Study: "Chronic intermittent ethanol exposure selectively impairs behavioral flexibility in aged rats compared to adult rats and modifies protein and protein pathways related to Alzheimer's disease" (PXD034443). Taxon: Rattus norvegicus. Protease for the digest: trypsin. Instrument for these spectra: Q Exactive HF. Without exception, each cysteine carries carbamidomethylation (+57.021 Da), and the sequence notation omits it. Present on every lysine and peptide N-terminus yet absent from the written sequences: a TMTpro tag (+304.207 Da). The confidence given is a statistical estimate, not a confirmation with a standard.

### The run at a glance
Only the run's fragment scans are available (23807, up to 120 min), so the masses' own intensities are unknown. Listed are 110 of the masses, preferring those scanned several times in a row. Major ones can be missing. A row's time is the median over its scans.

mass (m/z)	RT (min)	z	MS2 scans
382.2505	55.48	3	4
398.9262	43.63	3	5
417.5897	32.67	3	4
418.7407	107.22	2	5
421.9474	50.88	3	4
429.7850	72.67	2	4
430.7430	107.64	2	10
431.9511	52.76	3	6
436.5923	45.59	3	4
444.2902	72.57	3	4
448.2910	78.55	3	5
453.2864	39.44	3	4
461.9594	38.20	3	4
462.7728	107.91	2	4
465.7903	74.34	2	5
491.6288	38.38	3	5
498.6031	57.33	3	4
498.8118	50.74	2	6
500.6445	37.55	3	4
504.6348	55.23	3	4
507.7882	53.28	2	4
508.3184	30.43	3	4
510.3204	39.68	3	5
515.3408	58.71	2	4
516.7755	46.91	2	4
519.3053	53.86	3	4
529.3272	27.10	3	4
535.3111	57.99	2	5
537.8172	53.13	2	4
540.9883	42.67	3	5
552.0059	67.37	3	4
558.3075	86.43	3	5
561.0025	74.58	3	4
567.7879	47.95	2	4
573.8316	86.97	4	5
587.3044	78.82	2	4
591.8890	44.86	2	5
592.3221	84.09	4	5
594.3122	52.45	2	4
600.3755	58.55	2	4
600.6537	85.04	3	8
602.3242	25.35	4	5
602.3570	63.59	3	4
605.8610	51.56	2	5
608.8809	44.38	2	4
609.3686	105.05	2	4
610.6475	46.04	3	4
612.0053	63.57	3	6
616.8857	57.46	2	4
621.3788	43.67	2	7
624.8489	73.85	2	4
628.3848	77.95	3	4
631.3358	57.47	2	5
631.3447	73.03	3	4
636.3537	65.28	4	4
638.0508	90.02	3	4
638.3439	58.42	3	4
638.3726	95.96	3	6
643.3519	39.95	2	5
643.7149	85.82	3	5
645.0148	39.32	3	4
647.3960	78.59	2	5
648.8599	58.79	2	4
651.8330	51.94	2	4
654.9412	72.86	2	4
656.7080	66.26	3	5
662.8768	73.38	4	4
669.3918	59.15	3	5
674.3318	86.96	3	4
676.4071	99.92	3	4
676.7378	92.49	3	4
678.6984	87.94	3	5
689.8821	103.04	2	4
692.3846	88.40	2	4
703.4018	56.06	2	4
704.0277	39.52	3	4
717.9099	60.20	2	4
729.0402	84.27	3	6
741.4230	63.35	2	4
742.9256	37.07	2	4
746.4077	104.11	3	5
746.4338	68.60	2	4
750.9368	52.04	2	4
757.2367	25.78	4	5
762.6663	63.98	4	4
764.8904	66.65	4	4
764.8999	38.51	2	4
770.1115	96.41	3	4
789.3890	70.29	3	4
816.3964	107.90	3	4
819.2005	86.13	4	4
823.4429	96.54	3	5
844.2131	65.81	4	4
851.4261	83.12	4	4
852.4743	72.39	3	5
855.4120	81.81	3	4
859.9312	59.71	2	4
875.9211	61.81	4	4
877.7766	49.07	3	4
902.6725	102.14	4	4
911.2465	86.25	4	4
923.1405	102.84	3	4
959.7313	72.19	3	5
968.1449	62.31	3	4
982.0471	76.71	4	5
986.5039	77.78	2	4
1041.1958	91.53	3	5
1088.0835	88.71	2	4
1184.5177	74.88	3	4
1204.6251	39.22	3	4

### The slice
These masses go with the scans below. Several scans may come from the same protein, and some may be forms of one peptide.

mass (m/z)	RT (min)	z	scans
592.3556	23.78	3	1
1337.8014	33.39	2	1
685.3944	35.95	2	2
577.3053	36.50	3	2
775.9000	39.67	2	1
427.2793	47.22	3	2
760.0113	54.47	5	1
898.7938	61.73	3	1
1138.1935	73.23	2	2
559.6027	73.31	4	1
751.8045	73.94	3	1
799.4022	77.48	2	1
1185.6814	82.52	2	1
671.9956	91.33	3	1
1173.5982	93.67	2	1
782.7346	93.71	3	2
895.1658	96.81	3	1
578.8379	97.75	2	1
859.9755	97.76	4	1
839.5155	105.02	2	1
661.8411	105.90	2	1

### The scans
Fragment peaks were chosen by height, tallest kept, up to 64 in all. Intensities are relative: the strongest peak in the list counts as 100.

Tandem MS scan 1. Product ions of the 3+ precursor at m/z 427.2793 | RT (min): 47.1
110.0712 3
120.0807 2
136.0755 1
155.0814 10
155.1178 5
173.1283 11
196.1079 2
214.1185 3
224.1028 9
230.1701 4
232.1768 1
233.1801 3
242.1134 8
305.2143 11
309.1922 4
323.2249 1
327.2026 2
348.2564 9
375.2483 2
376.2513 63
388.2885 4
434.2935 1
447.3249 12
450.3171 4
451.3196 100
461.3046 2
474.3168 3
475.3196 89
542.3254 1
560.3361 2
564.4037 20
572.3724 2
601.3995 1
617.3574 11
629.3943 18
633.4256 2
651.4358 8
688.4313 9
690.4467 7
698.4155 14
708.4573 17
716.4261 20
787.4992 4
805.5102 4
Likeliest peptide: AVPGSIK (almost certain)
Peak assignments: 451.3196: y1 +K, 564.4037: y2 +I, 651.4358: y3 +S, 708.4573: y4 +G, 805.5102: y5 +P, 376.2513: b1 +A, 475.3196: b2 +V, 572.3724: b3 +P, 629.3943: b4 +G, 716.4261: b5 +S, 434.2935: y1-NH3, 633.4256: y3-H2O, 690.4467: y4-H2O, 787.4992: y5-H2O, 698.4155: b5-H2O, 348.2564: a1, 447.3249: a2, 601.3995: a4, 688.4313: a5, 155.0814: int PG, 224.1028: int PGS-H2O, 242.1134: int PGS, 305.2143: intact tag

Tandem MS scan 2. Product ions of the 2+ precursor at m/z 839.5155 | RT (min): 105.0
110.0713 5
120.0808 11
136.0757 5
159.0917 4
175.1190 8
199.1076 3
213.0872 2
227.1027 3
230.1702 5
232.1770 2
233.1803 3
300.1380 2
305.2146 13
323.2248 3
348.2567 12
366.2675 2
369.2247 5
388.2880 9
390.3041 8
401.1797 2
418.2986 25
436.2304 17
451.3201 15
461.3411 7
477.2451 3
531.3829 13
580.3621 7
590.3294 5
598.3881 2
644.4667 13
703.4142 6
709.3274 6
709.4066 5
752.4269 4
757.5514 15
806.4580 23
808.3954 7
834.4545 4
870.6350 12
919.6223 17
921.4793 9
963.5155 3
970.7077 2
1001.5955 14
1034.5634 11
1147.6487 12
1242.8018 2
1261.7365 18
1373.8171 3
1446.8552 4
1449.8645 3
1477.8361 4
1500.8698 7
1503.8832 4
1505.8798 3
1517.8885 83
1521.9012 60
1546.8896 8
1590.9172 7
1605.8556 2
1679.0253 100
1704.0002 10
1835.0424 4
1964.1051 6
Likeliest peptide: LLLLLVGTDFNR (almost certain)
Peak assignments: 175.1190: y1 +R, 436.2304: y3 +FN, 709.3274: y6 +GTD, 808.3954: y7 +V, 921.4793: y8 +L, 1034.5634: y9 +L, 1147.6487: y10 +L, 418.2986: b1 +L, 531.3829: b2 +L, 644.4667: b3 +L, 757.5514: b4 +L, 870.6350: b5 +L, 1242.8018: b9, 390.3041: a1, 120.0808: imm. F, 305.2146: intact tag

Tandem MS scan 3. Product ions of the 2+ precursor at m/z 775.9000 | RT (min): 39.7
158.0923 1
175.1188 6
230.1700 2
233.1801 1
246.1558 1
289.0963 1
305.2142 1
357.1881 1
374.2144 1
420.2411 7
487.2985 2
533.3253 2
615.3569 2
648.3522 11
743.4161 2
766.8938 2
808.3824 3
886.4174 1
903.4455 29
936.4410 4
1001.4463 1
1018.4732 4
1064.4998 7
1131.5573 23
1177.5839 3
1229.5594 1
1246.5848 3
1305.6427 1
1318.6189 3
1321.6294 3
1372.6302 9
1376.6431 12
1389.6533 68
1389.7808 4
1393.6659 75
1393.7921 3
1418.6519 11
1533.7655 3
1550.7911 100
Likeliest peptide: DLDCQQLQAR (almost certain)
Peak assignments: 175.1188: y1 +R, 246.1558: y2 +A, 374.2144: y3 +Q, 487.2985: y4 +L, 615.3569: y5 +Q, 743.4161: y6 +Q, 903.4455: y7 +C, 1018.4732: y8 +D, 1131.5573: y9 +L, 420.2411: b1 +D, 533.3253: b2 +L, 648.3522: b3 +D, 808.3824: b4 +C, 936.4410: b5 +Q, 1064.4998: b6 +Q, 1177.5839: b7 +L, 1305.6427: b8 +Q, 158.0923: y1-NH3, 357.1881: y3-NH3, 886.4174: y7-NH3, 1001.4463: y8-NH3, 766.8938: p-H2O++, 1550.7911: p, 305.2142: intact tag

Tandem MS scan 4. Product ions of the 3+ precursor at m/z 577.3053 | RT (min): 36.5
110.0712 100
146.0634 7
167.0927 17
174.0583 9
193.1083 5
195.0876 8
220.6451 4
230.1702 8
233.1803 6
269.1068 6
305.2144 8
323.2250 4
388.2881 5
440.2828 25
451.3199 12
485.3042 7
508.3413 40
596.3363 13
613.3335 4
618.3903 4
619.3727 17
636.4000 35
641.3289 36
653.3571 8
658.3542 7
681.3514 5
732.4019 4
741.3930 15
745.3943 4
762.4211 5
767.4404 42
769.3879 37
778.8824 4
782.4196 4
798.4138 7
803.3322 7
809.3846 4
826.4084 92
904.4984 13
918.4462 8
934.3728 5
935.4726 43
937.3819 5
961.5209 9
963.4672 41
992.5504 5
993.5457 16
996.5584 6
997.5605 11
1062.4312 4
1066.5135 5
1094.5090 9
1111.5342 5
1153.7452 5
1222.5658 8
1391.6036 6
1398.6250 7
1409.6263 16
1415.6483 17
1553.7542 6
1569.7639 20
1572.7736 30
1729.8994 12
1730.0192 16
Likeliest peptide: not identified

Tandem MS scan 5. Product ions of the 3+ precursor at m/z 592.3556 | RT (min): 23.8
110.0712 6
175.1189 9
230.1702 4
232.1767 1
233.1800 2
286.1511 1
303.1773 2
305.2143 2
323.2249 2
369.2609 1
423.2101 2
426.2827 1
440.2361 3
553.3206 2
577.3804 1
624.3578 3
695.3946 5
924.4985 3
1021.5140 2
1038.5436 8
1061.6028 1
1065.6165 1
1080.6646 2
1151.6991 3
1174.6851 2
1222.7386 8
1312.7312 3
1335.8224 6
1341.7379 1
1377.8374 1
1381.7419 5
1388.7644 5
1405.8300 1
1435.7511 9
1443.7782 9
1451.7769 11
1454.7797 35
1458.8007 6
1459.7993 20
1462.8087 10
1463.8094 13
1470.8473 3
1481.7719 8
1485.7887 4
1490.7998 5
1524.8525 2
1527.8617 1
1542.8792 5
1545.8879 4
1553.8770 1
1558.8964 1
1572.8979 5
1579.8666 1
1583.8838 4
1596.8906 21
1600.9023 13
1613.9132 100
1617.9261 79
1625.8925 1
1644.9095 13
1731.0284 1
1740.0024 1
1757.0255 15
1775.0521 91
Likeliest peptide: KNTQAALHQR (highly likely)
Peak assignments: 175.1189: y1 +R, 303.1773: y2 +Q, 440.2361: y3 +H, 553.3206: y4 +L, 624.3578: y5 +A, 695.3946: y6 +A, 924.4985: y8 +TQ, 1038.5436: y9 +N, 369.2609: b1++ +K, 426.2827: b2++ +N, 1080.6646: b4 +TQ, 1151.6991: b5 +A, 1222.7386: b6 +A, 1335.8224: b7 +L, 286.1511: y2-NH3, 423.2101: y3-NH3, 1021.5140: y9-NH3, 1775.0521: p, 110.0712: imm. H, 305.2143: intact tag

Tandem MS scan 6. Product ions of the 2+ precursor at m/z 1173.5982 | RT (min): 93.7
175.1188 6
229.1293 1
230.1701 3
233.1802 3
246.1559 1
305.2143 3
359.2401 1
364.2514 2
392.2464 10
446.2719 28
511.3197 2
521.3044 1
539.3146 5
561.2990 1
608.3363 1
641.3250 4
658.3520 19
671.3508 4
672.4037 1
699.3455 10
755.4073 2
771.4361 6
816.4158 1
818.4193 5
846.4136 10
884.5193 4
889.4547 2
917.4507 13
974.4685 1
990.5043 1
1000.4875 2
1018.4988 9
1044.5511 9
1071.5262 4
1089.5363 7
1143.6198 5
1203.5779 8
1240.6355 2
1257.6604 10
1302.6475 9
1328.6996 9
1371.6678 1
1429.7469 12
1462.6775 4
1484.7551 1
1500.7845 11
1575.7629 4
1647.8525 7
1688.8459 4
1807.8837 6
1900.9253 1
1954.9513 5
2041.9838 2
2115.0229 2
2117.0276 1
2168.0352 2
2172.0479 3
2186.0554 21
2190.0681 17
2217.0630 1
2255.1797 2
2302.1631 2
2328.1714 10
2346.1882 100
Likeliest peptide: SFCFATANVCLLPDSLAR (almost certain)
Peak assignments: 175.1188: y1 +R, 246.1559: y2 +A, 359.2401: y3 +L, 446.2719: y4 +S, 561.2990: y5 +D, 658.3520: y6 +P, 771.4361: y7 +L, 884.5193: y8 +L, 1044.5511: y9 +C, 1143.6198: y10 +V, 1257.6604: y11 +N, 1328.6996: y12 +A, 1429.7469: y13 +T, 1500.7845: y14 +A, 1647.8525: y15 +F, 1807.8837: y16 +C, 1954.9513: y17 +F, 392.2464: b1 +S, 539.3146: b2 +F, 699.3455: b3 +C, 846.4136: b4 +F, 917.4507: b5 +A, 1018.4988: b6 +T, 1089.5363: b7 +A, 1203.5779: b8 +N, 1302.6475: b9 +V, 1462.6775: b10 +C, 1575.7629: b11 +L, 1688.8459: b12 +L, 1900.9253: b14 +PD, 229.1293: y2-NH3, 641.3250: y6-NH3, 1240.6355: y11-NH3, 521.3044: b2-H2O, 1000.4875: b6-H2O, 1071.5262: b7-H2O, 364.2514: a1, 511.3197: a2, 671.3508: a3, 818.4193: a4, 889.4547: a5, 990.5043: a6, 2346.1882: p, 305.2143: intact tag

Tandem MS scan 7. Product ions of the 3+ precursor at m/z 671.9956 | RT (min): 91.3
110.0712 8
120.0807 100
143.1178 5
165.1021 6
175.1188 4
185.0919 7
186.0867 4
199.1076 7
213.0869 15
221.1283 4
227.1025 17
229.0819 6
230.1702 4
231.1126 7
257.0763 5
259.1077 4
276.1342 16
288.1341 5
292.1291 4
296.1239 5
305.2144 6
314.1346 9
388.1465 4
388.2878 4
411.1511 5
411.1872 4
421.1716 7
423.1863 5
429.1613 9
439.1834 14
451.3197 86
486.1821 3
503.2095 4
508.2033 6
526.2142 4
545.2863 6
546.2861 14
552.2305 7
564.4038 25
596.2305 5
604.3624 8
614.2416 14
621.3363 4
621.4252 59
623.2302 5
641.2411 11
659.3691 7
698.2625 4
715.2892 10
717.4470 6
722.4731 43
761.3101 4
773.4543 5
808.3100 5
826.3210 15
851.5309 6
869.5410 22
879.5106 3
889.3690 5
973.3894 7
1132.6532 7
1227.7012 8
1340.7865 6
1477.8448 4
Likeliest peptide: unknown

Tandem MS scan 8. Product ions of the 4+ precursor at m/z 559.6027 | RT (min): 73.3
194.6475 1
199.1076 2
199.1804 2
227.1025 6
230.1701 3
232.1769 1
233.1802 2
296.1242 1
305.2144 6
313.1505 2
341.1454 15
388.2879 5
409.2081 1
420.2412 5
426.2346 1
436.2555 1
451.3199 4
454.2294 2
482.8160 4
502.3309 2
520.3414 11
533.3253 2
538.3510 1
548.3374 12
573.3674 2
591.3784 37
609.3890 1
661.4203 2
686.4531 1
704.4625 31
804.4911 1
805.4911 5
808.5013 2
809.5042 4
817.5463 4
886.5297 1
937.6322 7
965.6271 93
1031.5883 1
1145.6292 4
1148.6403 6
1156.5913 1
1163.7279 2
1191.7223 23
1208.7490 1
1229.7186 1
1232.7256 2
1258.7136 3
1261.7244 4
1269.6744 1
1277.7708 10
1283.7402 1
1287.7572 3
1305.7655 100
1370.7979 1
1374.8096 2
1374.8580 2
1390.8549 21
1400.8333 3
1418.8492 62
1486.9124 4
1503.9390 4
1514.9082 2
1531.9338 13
Likeliest peptide: no confident match

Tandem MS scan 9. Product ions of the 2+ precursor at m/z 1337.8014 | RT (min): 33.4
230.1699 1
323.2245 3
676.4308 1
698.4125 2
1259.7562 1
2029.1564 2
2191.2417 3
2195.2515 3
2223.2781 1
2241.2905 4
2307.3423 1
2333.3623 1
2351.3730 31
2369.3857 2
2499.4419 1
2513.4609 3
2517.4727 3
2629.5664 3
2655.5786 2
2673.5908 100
Likeliest peptide: unknown

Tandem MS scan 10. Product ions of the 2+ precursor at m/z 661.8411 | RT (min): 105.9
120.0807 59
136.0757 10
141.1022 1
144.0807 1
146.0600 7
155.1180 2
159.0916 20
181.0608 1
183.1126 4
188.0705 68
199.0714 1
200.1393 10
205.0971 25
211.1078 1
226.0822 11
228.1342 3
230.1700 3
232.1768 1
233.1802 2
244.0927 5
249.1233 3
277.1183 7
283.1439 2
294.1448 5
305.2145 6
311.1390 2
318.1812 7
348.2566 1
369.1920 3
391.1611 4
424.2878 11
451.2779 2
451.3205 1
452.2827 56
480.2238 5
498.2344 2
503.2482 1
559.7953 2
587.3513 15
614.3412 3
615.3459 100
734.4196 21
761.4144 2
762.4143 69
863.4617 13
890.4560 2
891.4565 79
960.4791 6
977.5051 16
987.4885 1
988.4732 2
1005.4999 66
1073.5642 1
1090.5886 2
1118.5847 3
Likeliest peptide: FYFENLW (almost certain)
Peak assignments: 205.0971: y1 +W, 318.1812: y2 +L, 452.2827: b1 +F, 615.3459: b2 +Y, 762.4143: b3 +F, 891.4565: b4 +E, 1005.4999: b5 +N, 1118.5847: b6 +L, 987.4885: b5-H2O, 988.4732: b5-NH3, 424.2878: a1, 587.3513: a2, 734.4196: a3, 863.4617: a4, 977.5051: a5, 1090.5886: a6, 200.1393: int NL-CO, 226.0822: int EN-H2O, 228.1342: int NL, 244.0927: int EN, 249.1233: int FE-CO, 277.1183: int FE, 283.1439: int YF-CO, 311.1390: int YF, 391.1611: int FEN, 120.0807: imm. F, 136.0757: imm. Y, 159.0916: imm. W, 305.2145: intact tag

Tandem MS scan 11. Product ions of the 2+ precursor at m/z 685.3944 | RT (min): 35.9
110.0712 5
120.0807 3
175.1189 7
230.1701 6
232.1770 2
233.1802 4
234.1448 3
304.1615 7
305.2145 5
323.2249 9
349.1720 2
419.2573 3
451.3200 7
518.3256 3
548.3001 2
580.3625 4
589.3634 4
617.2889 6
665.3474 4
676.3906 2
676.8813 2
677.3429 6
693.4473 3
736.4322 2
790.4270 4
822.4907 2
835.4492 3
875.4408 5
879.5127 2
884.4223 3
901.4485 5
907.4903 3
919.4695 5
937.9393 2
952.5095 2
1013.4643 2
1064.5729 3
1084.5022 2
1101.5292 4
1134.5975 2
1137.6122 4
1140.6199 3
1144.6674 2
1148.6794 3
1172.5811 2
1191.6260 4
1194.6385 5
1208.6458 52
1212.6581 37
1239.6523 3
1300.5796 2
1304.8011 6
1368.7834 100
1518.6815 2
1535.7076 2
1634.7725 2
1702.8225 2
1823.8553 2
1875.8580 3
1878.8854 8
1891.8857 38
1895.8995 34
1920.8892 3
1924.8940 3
Likeliest peptide: GEGEIEK (highly likely)
Peak assignments: 451.3200: y1 +K, 580.3625: y2 +E, 693.4473: y3 +I, 822.4907: y4 +E, 879.5127: y5 +G, 548.3001: b3 +GEG, 677.3429: b4 +E, 790.4270: b5 +I, 919.4695: b6 +E, 676.3906: p-H2O++, 676.8813: p-NH3++, 305.2145: intact tag

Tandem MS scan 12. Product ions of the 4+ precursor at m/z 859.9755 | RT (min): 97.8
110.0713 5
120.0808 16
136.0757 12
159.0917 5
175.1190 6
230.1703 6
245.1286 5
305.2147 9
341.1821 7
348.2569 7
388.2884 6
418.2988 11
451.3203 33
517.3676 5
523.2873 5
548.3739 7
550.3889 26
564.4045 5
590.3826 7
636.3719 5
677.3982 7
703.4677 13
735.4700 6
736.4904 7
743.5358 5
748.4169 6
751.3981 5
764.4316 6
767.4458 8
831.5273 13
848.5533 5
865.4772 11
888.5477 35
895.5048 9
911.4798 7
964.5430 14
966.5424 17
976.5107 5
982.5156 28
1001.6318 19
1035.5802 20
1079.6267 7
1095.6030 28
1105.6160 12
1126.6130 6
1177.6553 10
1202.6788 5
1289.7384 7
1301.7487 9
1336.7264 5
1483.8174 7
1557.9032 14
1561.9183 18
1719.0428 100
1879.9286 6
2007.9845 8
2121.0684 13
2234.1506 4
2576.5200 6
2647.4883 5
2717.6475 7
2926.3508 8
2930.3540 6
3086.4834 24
Likeliest peptide: FVSM[+15.9949]ETDSDDKQLLNQILNAVK (highly likely)
Peak assignments: 451.3203: y1 +K, 550.3889: y2 +V, 735.4700: y4 +NA, 848.5533: y5 +L, 1879.9286: b11, 2007.9845: b12 +Q, 2121.0684: b13 +L, 2234.1506: b14 +L, 831.5273: y5-NH3, 1202.6788: y16-H2O++, 120.0808: imm. F, 305.2147: intact tag
Probably co-isolated: IVILPDYLEIAR (2+, m/z 860.02): 175.1190: y1, 517.3676: b2, 743.5358: b4, 764.4316: y6, 976.5107: y8, 1301.7487: y11

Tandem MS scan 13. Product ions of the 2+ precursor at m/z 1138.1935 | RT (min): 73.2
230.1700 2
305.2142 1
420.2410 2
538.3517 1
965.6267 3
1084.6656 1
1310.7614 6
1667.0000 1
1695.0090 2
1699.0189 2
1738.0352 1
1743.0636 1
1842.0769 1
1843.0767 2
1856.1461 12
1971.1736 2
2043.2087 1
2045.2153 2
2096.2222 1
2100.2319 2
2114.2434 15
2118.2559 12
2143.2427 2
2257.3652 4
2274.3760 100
Likeliest peptide: DLKPENLLLASK and a sodium ion in place of a proton (+21.982 Da), position not fixed by the fragments (about even)
Peak assignments: 538.3517: y2 +SK, 1310.7614: y9, 1743.0636: y10 +K, 1856.1461: y11 +L, 420.2410: b1 +D, 965.6267: b3 +LK, 1667.0000: b9, 1738.0352: b10 +A, 305.2142: intact tag

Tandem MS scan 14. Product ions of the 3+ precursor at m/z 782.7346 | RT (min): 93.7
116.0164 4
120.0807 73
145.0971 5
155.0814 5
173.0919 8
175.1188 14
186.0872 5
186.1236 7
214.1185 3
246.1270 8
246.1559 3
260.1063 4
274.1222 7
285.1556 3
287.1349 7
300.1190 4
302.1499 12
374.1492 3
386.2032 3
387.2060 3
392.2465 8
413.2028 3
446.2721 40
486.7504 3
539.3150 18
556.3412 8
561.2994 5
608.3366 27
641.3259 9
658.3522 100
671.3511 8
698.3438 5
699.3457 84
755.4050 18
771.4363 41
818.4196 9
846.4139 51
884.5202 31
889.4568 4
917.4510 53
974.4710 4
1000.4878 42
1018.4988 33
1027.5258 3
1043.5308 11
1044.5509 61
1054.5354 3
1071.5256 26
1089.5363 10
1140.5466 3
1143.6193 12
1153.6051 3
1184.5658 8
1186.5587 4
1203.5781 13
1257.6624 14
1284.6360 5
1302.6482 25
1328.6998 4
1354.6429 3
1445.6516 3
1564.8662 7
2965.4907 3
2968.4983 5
The same neutral mass as scan 6, in a different charge state and at about the same time. Recurring here: that scan's y5, y6, y7, y8, y9, y10, y11 and y12.
Likeliest peptide: SFCFATANVCLLPDSLAR (almost certain)
Peak assignments: 175.1188: y1 +R, 246.1559: y2 +A, 446.2721: y4 +SL, 561.2994: y5 +D, 658.3522: y6 +P, 771.4363: y7 +L, 884.5202: y8 +L, 1044.5509: y9 +C, 1143.6193: y10 +V, 1257.6624: y11 +N, 1328.6998: y12 +A, 392.2465: b1 +S, 539.3150: b2 +F, 699.3457: b3 +C, 846.4139: b4 +F, 917.4510: b5 +A, 1018.4988: b6 +T, 1089.5363: b7 +A, 1203.5781: b8 +N, 1302.6482: b9 +V, 641.3259: y6-NH3, 1027.5258: y9-NH3, 1000.4878: b6-H2O, 1071.5256: b7-H2O, 1186.5587: b8-NH3, 1284.6360: b9-H2O, 1445.6516: b10-NH3, 671.3511: a3, 818.4196: a4, 889.4568: a5, 145.0971: int AT-CO, 155.0814: int AT-H2O, 173.0919: int AT, 186.0872: int AN, 186.1236: int NV-CO, 214.1185: int NV, 246.1270: int CL-CO, 260.1063: int VC, 274.1222: int CL, 285.1556: int ANV, 287.1349: int TAN, 300.1190: int PDS, 374.1492: int NVC, 386.2032: int TANV, 387.2060: int CLL, 413.2028: int LPDS, 120.0807: imm. F

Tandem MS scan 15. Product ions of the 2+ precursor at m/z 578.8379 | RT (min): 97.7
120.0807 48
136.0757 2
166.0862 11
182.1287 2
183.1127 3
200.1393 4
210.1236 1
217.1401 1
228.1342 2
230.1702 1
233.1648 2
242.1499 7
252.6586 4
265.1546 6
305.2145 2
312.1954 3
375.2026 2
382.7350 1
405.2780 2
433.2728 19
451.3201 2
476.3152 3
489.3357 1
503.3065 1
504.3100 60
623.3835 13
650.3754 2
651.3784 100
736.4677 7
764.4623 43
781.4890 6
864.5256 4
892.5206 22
Likeliest peptide: QAFLQVF (almost certain)
Peak assignments: 166.0862: y1 +F, 265.1546: y2 +V, 433.2728: b1 +Q, 504.3100: b2 +A, 651.3784: b3 +F, 764.4623: b4 +L, 892.5206: b5 +Q, 375.2026: y3-H2O, 405.2780: a1, 476.3152: a2, 623.3835: a3, 736.4677: a4, 864.5256: a5, 200.1393: int QV-CO, 228.1342: int QV, 242.1499: int LQ, 120.0807: imm. F, 305.2145: intact tag

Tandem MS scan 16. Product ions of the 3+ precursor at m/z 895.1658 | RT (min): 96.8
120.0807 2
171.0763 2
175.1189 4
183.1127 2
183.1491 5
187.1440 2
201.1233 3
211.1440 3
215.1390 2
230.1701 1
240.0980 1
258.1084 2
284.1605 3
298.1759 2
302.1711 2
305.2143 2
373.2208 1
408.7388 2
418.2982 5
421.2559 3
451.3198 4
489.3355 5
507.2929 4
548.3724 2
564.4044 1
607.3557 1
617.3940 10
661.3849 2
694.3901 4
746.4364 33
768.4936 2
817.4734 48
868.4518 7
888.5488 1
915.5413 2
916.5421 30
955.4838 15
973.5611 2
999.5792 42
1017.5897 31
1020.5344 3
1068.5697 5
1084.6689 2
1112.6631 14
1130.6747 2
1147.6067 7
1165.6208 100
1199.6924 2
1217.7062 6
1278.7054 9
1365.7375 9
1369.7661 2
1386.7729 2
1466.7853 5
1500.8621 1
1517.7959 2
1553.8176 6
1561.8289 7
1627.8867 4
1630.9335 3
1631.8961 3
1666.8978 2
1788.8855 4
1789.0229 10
Likeliest peptide: LAQEAVTLSTSLPLSSSSSVFVR (almost certain)
Peak assignments: 175.1189: y1 +R, 421.2559: y3 +FV, 607.3557: y5 +SV, 694.3901: y6 +S, 868.4518: y8 +SS, 955.4838: y9 +S, 1068.5697: y10 +L, 1165.6208: y11 +P, 1278.7054: y12 +L, 1365.7375: y13 +S, 1466.7853: y14 +T, 1553.8176: y15 +S, 1666.8978: y16 +L, 418.2982: b1 +L, 489.3355: b2 +A, 617.3940: b3 +Q, 746.4364: b4 +E, 817.4734: b5 +A, 916.5421: b6 +V, 1017.5897: b7 +T, 1130.6747: b8 +L, 1217.7062: b9 +S, 1147.6067: y11-H2O, 999.5792: b7-H2O, 1112.6631: b8-H2O, 1199.6924: b9-H2O, 1500.8621: b12-H2O, 888.5488: a6, 183.1127: int VT-H2O, 183.1491: int LP-CO, 187.1440: int TL-CO, 201.1233: int VT, 211.1440: int LP, 215.1390: int TL, 240.0980: int QE-H2O, 258.1084: int QE, 284.1605: int TLS-H2O, 298.1759: int SLP, 302.1711: int TLS, 120.0807: imm. F, 305.2143: intact tag

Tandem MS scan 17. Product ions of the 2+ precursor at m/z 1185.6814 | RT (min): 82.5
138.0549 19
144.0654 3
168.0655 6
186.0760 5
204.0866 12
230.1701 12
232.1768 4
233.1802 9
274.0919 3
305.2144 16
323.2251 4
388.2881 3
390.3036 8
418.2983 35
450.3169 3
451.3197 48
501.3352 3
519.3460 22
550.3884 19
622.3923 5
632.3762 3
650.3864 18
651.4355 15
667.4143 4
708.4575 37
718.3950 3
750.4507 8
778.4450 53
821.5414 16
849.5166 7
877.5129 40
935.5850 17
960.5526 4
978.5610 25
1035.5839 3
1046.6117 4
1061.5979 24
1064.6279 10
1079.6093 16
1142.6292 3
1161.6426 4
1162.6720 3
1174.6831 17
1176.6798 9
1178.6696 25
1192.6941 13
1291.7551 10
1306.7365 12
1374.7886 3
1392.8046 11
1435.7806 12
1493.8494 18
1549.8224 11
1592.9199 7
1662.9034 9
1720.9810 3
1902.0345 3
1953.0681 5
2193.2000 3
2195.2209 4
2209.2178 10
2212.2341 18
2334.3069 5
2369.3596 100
Likeliest peptide: LTMQVTTLNENLGTVK (almost certain)
Peak assignments: 451.3197: y1 +K, 550.3884: y2 +V, 651.4355: y3 +T, 708.4575: y4 +G, 821.5414: y5 +L, 935.5850: y6 +N, 1064.6279: y7 +E, 1178.6696: y8 +N, 1291.7551: y9 +L, 1392.8046: y10 +T, 1493.8494: y11 +T, 1592.9199: y12 +V, 1720.9810: y13 +Q, 1953.0681: y15 +TM, 418.2983: b1 +L, 519.3460: b2 +T, 650.3864: b3 +M, 778.4450: b4 +Q, 877.5129: b5 +V, 978.5610: b6 +T, 1079.6093: b7 +T, 1192.6941: b8 +L, 1306.7365: b9 +N, 1435.7806: b10 +E, 1549.8224: b11 +N, 1662.9034: b12 +L, 1046.6117: y7-H2O, 1161.6426: y8-NH3, 1374.7886: y10-H2O, 501.3352: b2-H2O, 632.3762: b3-H2O, 960.5526: b6-H2O, 1061.5979: b7-H2O, 1174.6831: b8-H2O, 1902.0345: b15-H2O, 390.3036: a1, 622.3923: a3, 750.4507: a4, 849.5166: a5, 1176.6798: p-H2O++, 305.2144: intact tag

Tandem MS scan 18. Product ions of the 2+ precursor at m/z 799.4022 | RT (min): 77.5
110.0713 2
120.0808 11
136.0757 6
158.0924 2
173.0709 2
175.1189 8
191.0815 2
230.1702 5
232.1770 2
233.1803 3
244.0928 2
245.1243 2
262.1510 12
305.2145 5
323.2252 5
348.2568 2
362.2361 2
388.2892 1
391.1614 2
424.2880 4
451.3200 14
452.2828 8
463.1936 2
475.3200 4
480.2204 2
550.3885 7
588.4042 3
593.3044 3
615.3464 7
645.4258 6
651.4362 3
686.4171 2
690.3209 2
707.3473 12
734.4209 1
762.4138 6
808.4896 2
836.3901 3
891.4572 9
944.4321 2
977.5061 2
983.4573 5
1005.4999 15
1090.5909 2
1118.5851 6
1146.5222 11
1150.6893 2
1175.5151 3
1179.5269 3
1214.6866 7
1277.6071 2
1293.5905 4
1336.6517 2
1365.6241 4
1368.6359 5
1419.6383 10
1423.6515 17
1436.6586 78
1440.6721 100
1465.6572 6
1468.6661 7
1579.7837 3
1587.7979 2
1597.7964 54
Compared with scan 10, this peptide measures about 275.12 Da heavier. Shared peaks include scan 10's b1, b2, b3, b4, b5 and b6. Shifted by that mass: that scan's y1 to 480.2204 (y3 here), y2 to 593.3044 (y4 here).
Likeliest peptide: FYFENLW[+31.9898]SR (highly likely)
Peak assignments: 175.1189: y1 +R, 262.1510: y2 +S, 480.2204: y3 +W[+31.9898], 593.3044: y4 +L, 707.3473: y5 +N, 836.3901: y6 +E, 983.4573: y7 +F, 1146.5222: y8 +Y, 452.2828: b1 +F, 615.3464: b2 +Y, 762.4138: b3 +F, 891.4572: b4 +E, 1005.4999: b5 +N, 1118.5851: b6 +L, 1336.6517: b7 +W[+31.9898], 158.0924: y1-NH3, 245.1243: y2-NH3, 463.1936: y3-NH3, 690.3209: y5-NH3, 424.2880: a1, 734.4209: a3, 977.5061: a5, 1090.5909: a6, 1597.7964: p, 391.1614: int FEN, 120.0808: imm. F, 136.0757: imm. Y, 305.2145: intact tag

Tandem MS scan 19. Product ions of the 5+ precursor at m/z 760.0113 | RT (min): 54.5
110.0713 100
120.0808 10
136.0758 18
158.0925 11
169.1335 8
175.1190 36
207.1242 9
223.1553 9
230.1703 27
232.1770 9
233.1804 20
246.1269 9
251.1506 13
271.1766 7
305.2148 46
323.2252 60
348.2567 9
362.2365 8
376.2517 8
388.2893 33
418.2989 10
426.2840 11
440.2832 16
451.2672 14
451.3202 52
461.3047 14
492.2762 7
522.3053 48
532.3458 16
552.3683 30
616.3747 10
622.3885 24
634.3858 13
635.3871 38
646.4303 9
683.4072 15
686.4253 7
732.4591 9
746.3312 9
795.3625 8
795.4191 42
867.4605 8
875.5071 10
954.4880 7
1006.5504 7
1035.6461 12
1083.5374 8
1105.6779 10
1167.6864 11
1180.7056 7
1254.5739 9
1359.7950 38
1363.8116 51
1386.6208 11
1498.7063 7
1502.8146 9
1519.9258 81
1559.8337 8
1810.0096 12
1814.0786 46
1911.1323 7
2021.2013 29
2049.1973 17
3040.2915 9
Likeliest peptide: NSKPVHTTILNPHIHLMGDESACIAYIR (highly likely)
Peak assignments: 175.1190: y1 +R, 451.2672: y3 +YI, 522.3053: y4 +A, 635.3871: y5 +I, 795.4191: y6 +C, 1254.5739: y11, 1498.7063: y13 +LM, 1035.6461: b4, 1814.0786: b11, 1911.1323: b12 +P, 683.4072: b13+++ +H, 158.0925: y1-NH3, 271.1766: y2-NH3, 110.0713: imm. H, 136.0758: imm. Y, 305.2148: intact tag

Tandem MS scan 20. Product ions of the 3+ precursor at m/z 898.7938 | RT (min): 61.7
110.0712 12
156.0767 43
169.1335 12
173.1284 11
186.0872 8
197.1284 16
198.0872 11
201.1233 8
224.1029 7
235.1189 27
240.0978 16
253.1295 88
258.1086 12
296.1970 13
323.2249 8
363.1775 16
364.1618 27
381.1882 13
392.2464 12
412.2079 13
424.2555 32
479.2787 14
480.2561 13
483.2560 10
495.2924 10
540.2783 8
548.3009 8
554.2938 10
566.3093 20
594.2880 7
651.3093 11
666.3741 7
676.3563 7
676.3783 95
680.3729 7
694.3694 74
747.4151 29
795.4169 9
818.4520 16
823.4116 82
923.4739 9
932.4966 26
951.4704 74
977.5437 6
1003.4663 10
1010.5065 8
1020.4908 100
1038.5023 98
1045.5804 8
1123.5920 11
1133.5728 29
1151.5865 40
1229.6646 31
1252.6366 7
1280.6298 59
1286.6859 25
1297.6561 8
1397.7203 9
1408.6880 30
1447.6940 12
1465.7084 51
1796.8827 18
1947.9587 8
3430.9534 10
Likeliest peptide: SSSQEQSLEQGPSLNAAPVVQPH (almost certain)
Peak assignments: 156.0767: y1 +H, 253.1295: y2 +P, 381.1882: y3 +Q, 480.2561: y4 +V, 676.3783: y6 +PV, 747.4151: y7 +A, 818.4520: y8 +A, 932.4966: y9 +N, 1045.5804: y10 +L, 1229.6646: y12 +PS, 1286.6859: y13 +G, 392.2464: b1 +S, 479.2787: b2 +S, 566.3093: b3 +S, 694.3694: b4 +Q, 823.4116: b5 +E, 951.4704: b6 +Q, 1038.5023: b7 +S, 1151.5865: b8 +L, 1280.6298: b9 +E, 1408.6880: b10 +Q, 1465.7084: b11 +G, 1947.9587: b16, 235.1189: y2-H2O, 363.1775: y3-H2O, 364.1618: y3-NH3, 1397.7203: y14-NH3, 548.3009: b3-H2O, 676.3563: b4-H2O, 1020.4908: b7-H2O, 1133.5728: b8-H2O, 1447.6940: b11-H2O, 666.3741: a4, 795.4169: a5, 923.4739: a6, 1010.5065: a7, 1123.5920: a8, 1252.6366: a9, 169.1335: int PV-CO, 173.1284: int SL-CO, 186.0872: int QG, 197.1284: int PV, 201.1233: int SL, 240.0978: int QE-H2O, 258.1086: int QE, 296.1970: int PVV, 424.2555: int PVVQ, 483.2560: int PSLNA, 554.2938: int PSLNAA, 110.0712: imm. H

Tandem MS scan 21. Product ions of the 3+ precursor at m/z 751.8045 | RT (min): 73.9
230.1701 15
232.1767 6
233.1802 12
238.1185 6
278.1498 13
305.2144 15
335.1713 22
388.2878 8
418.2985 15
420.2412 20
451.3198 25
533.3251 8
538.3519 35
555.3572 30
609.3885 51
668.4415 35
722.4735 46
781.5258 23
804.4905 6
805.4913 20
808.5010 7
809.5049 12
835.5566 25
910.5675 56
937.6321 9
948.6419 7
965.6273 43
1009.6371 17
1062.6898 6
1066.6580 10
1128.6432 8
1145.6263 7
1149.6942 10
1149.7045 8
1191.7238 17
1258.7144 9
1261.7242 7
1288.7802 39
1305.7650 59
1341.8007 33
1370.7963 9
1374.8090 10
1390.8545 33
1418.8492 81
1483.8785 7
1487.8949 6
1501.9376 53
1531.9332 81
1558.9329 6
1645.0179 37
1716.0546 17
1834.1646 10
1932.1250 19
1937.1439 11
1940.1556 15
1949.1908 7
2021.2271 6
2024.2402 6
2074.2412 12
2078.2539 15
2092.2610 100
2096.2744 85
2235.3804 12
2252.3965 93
Likeliest peptide: DLKPENLLLASK (almost certain)
Peak assignments: 451.3198: y1 +K, 538.3519: y2 +S, 609.3885: y3 +A, 722.4735: y4 +L, 835.5566: y5 +L, 948.6419: y6 +L, 1288.7802: y9 +PEN, 1834.1646: y11 +LK, 420.2412: b1 +D, 533.3251: b2 +L, 965.6273: b3 +K, 1062.6898: b4 +P, 1191.7238: b5 +E, 1305.7650: b6 +N, 1418.8492: b7 +L, 1531.9332: b8 +L, 1645.0179: b9 +L, 1716.0546: b10 +A, 937.6321: a3, 1390.8545: a7, 305.2144: intact tag

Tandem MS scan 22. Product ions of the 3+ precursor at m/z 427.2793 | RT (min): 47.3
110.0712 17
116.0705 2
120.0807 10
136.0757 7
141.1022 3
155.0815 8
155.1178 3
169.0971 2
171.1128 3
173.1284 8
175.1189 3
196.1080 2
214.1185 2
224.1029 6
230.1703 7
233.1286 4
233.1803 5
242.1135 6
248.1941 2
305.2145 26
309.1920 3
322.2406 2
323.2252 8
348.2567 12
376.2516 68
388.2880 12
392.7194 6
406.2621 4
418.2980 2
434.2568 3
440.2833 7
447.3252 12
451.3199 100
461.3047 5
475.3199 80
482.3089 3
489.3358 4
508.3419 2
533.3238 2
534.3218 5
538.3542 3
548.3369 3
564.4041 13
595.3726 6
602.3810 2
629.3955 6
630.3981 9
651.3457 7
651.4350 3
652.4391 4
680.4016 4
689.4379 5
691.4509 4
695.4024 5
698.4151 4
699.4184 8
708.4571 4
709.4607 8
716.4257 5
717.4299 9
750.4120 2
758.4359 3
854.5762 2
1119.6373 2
Same precursor as scan 1 and at about the same time. Recurring here: scan 1's b1, b2, b4, b5, y1, y2, y3 and y4.
Likeliest peptide: AVPGSIK (almost certain)
Peak assignments: 451.3199: y1 +K, 564.4041: y2 +I, 651.4350: y3 +S, 708.4571: y4 +G, 376.2516: b1 +A, 475.3199: b2 +V, 629.3955: b4 +PG, 716.4257: b5 +S, 698.4151: b5-H2O, 348.2567: a1, 447.3252: a2, 155.0815: int PG, 224.1029: int PGS-H2O, 242.1135: int PGS, 305.2145: intact tag

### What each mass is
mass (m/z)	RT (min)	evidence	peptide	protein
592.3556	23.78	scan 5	KNTQAALHQR	Eea1
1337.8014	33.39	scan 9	unknown	-
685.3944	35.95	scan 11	GEGEIEK	Eea1
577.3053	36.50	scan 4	unknown	-
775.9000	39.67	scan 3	DLDCQQLQAR	Eea1
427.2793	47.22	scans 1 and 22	AVPGSIK	Smpd3
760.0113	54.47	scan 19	NSKPVHTTILNPHIHLMGDESACIAYIR	Camk2a
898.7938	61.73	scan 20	SSSQEQSLEQGPSLNAAPVVQPH	Arfgef3
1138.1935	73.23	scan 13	DLKPENLLLASK with a sodium ion in place of a proton (+21.982 Da); the site is not settled (only a guess)	Camk2a (or a close relative), if the peptide is right
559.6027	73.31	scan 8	unknown	-
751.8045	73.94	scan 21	DLKPENLLLASK	Camk2a (or a close relative)
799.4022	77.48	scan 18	FYFENLW[+31.9898]SR	Camk2a
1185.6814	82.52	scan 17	LTMQVTTLNENLGTVK	Eea1
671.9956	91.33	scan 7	unknown	-
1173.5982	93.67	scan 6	SFCFATANVCLLPDSLAR	Smpd3
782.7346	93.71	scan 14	SFCFATANVCLLPDSLAR	Smpd3
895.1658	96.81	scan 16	LAQEAVTLSTSLPLSSSSSVFVR	Birc6
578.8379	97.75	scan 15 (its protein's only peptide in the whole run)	QAFLQVF	Ncam2 (rests on one peptide)
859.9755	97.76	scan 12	FVSM[+15.9949]ETDSDDKQLLNQILNAVK	Arfgef3
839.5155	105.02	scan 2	LLLLLVGTDFNR	Birc6
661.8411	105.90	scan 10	FYFENLW	Camk2a

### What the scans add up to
- Scans 1, 6, 14 and 22: 2 peptides of Sphingomyelin phosphodiesterase 3 (Smpd3, O35049). These scans cover residues 123-140 and 198-204 of its 655 residues.
- Scans 2 and 16: 2 peptides of Dual E2 ubiquitin-conjugating enzyme/E3 ubiquitin-protein ligase BIRC6 (Birc6, A0A0G2JZ53). These scans cover residues 2473-2484 and 4670-4692 of its 4949 residues.
- Scans 3, 5, 11 and 17: 4 peptides of Early endosome antigen 1 (Eea1, A0A8I6AIN6). These scans cover residues 480-499, 1386-1401 and 1449-1455 of its 1558 residues.
- Scans 10, 18, 19 and 21: 4 peptides of Calcium/calmodulin-dependent protein kinase type II subunit alpha (Camk2a, P11275). These scans cover residues 135-146 and 397-433 of its 478 residues. 1 of the peptides could also come from a close relative. Scan 13 may belong here too.
- Scans 12 and 20: 2 peptides of ARFGEF family member 3 (Arfgef3, A0A8I5ZMK5). These scans cover residues 81-102 and 1057-1079 of its 2171 residues.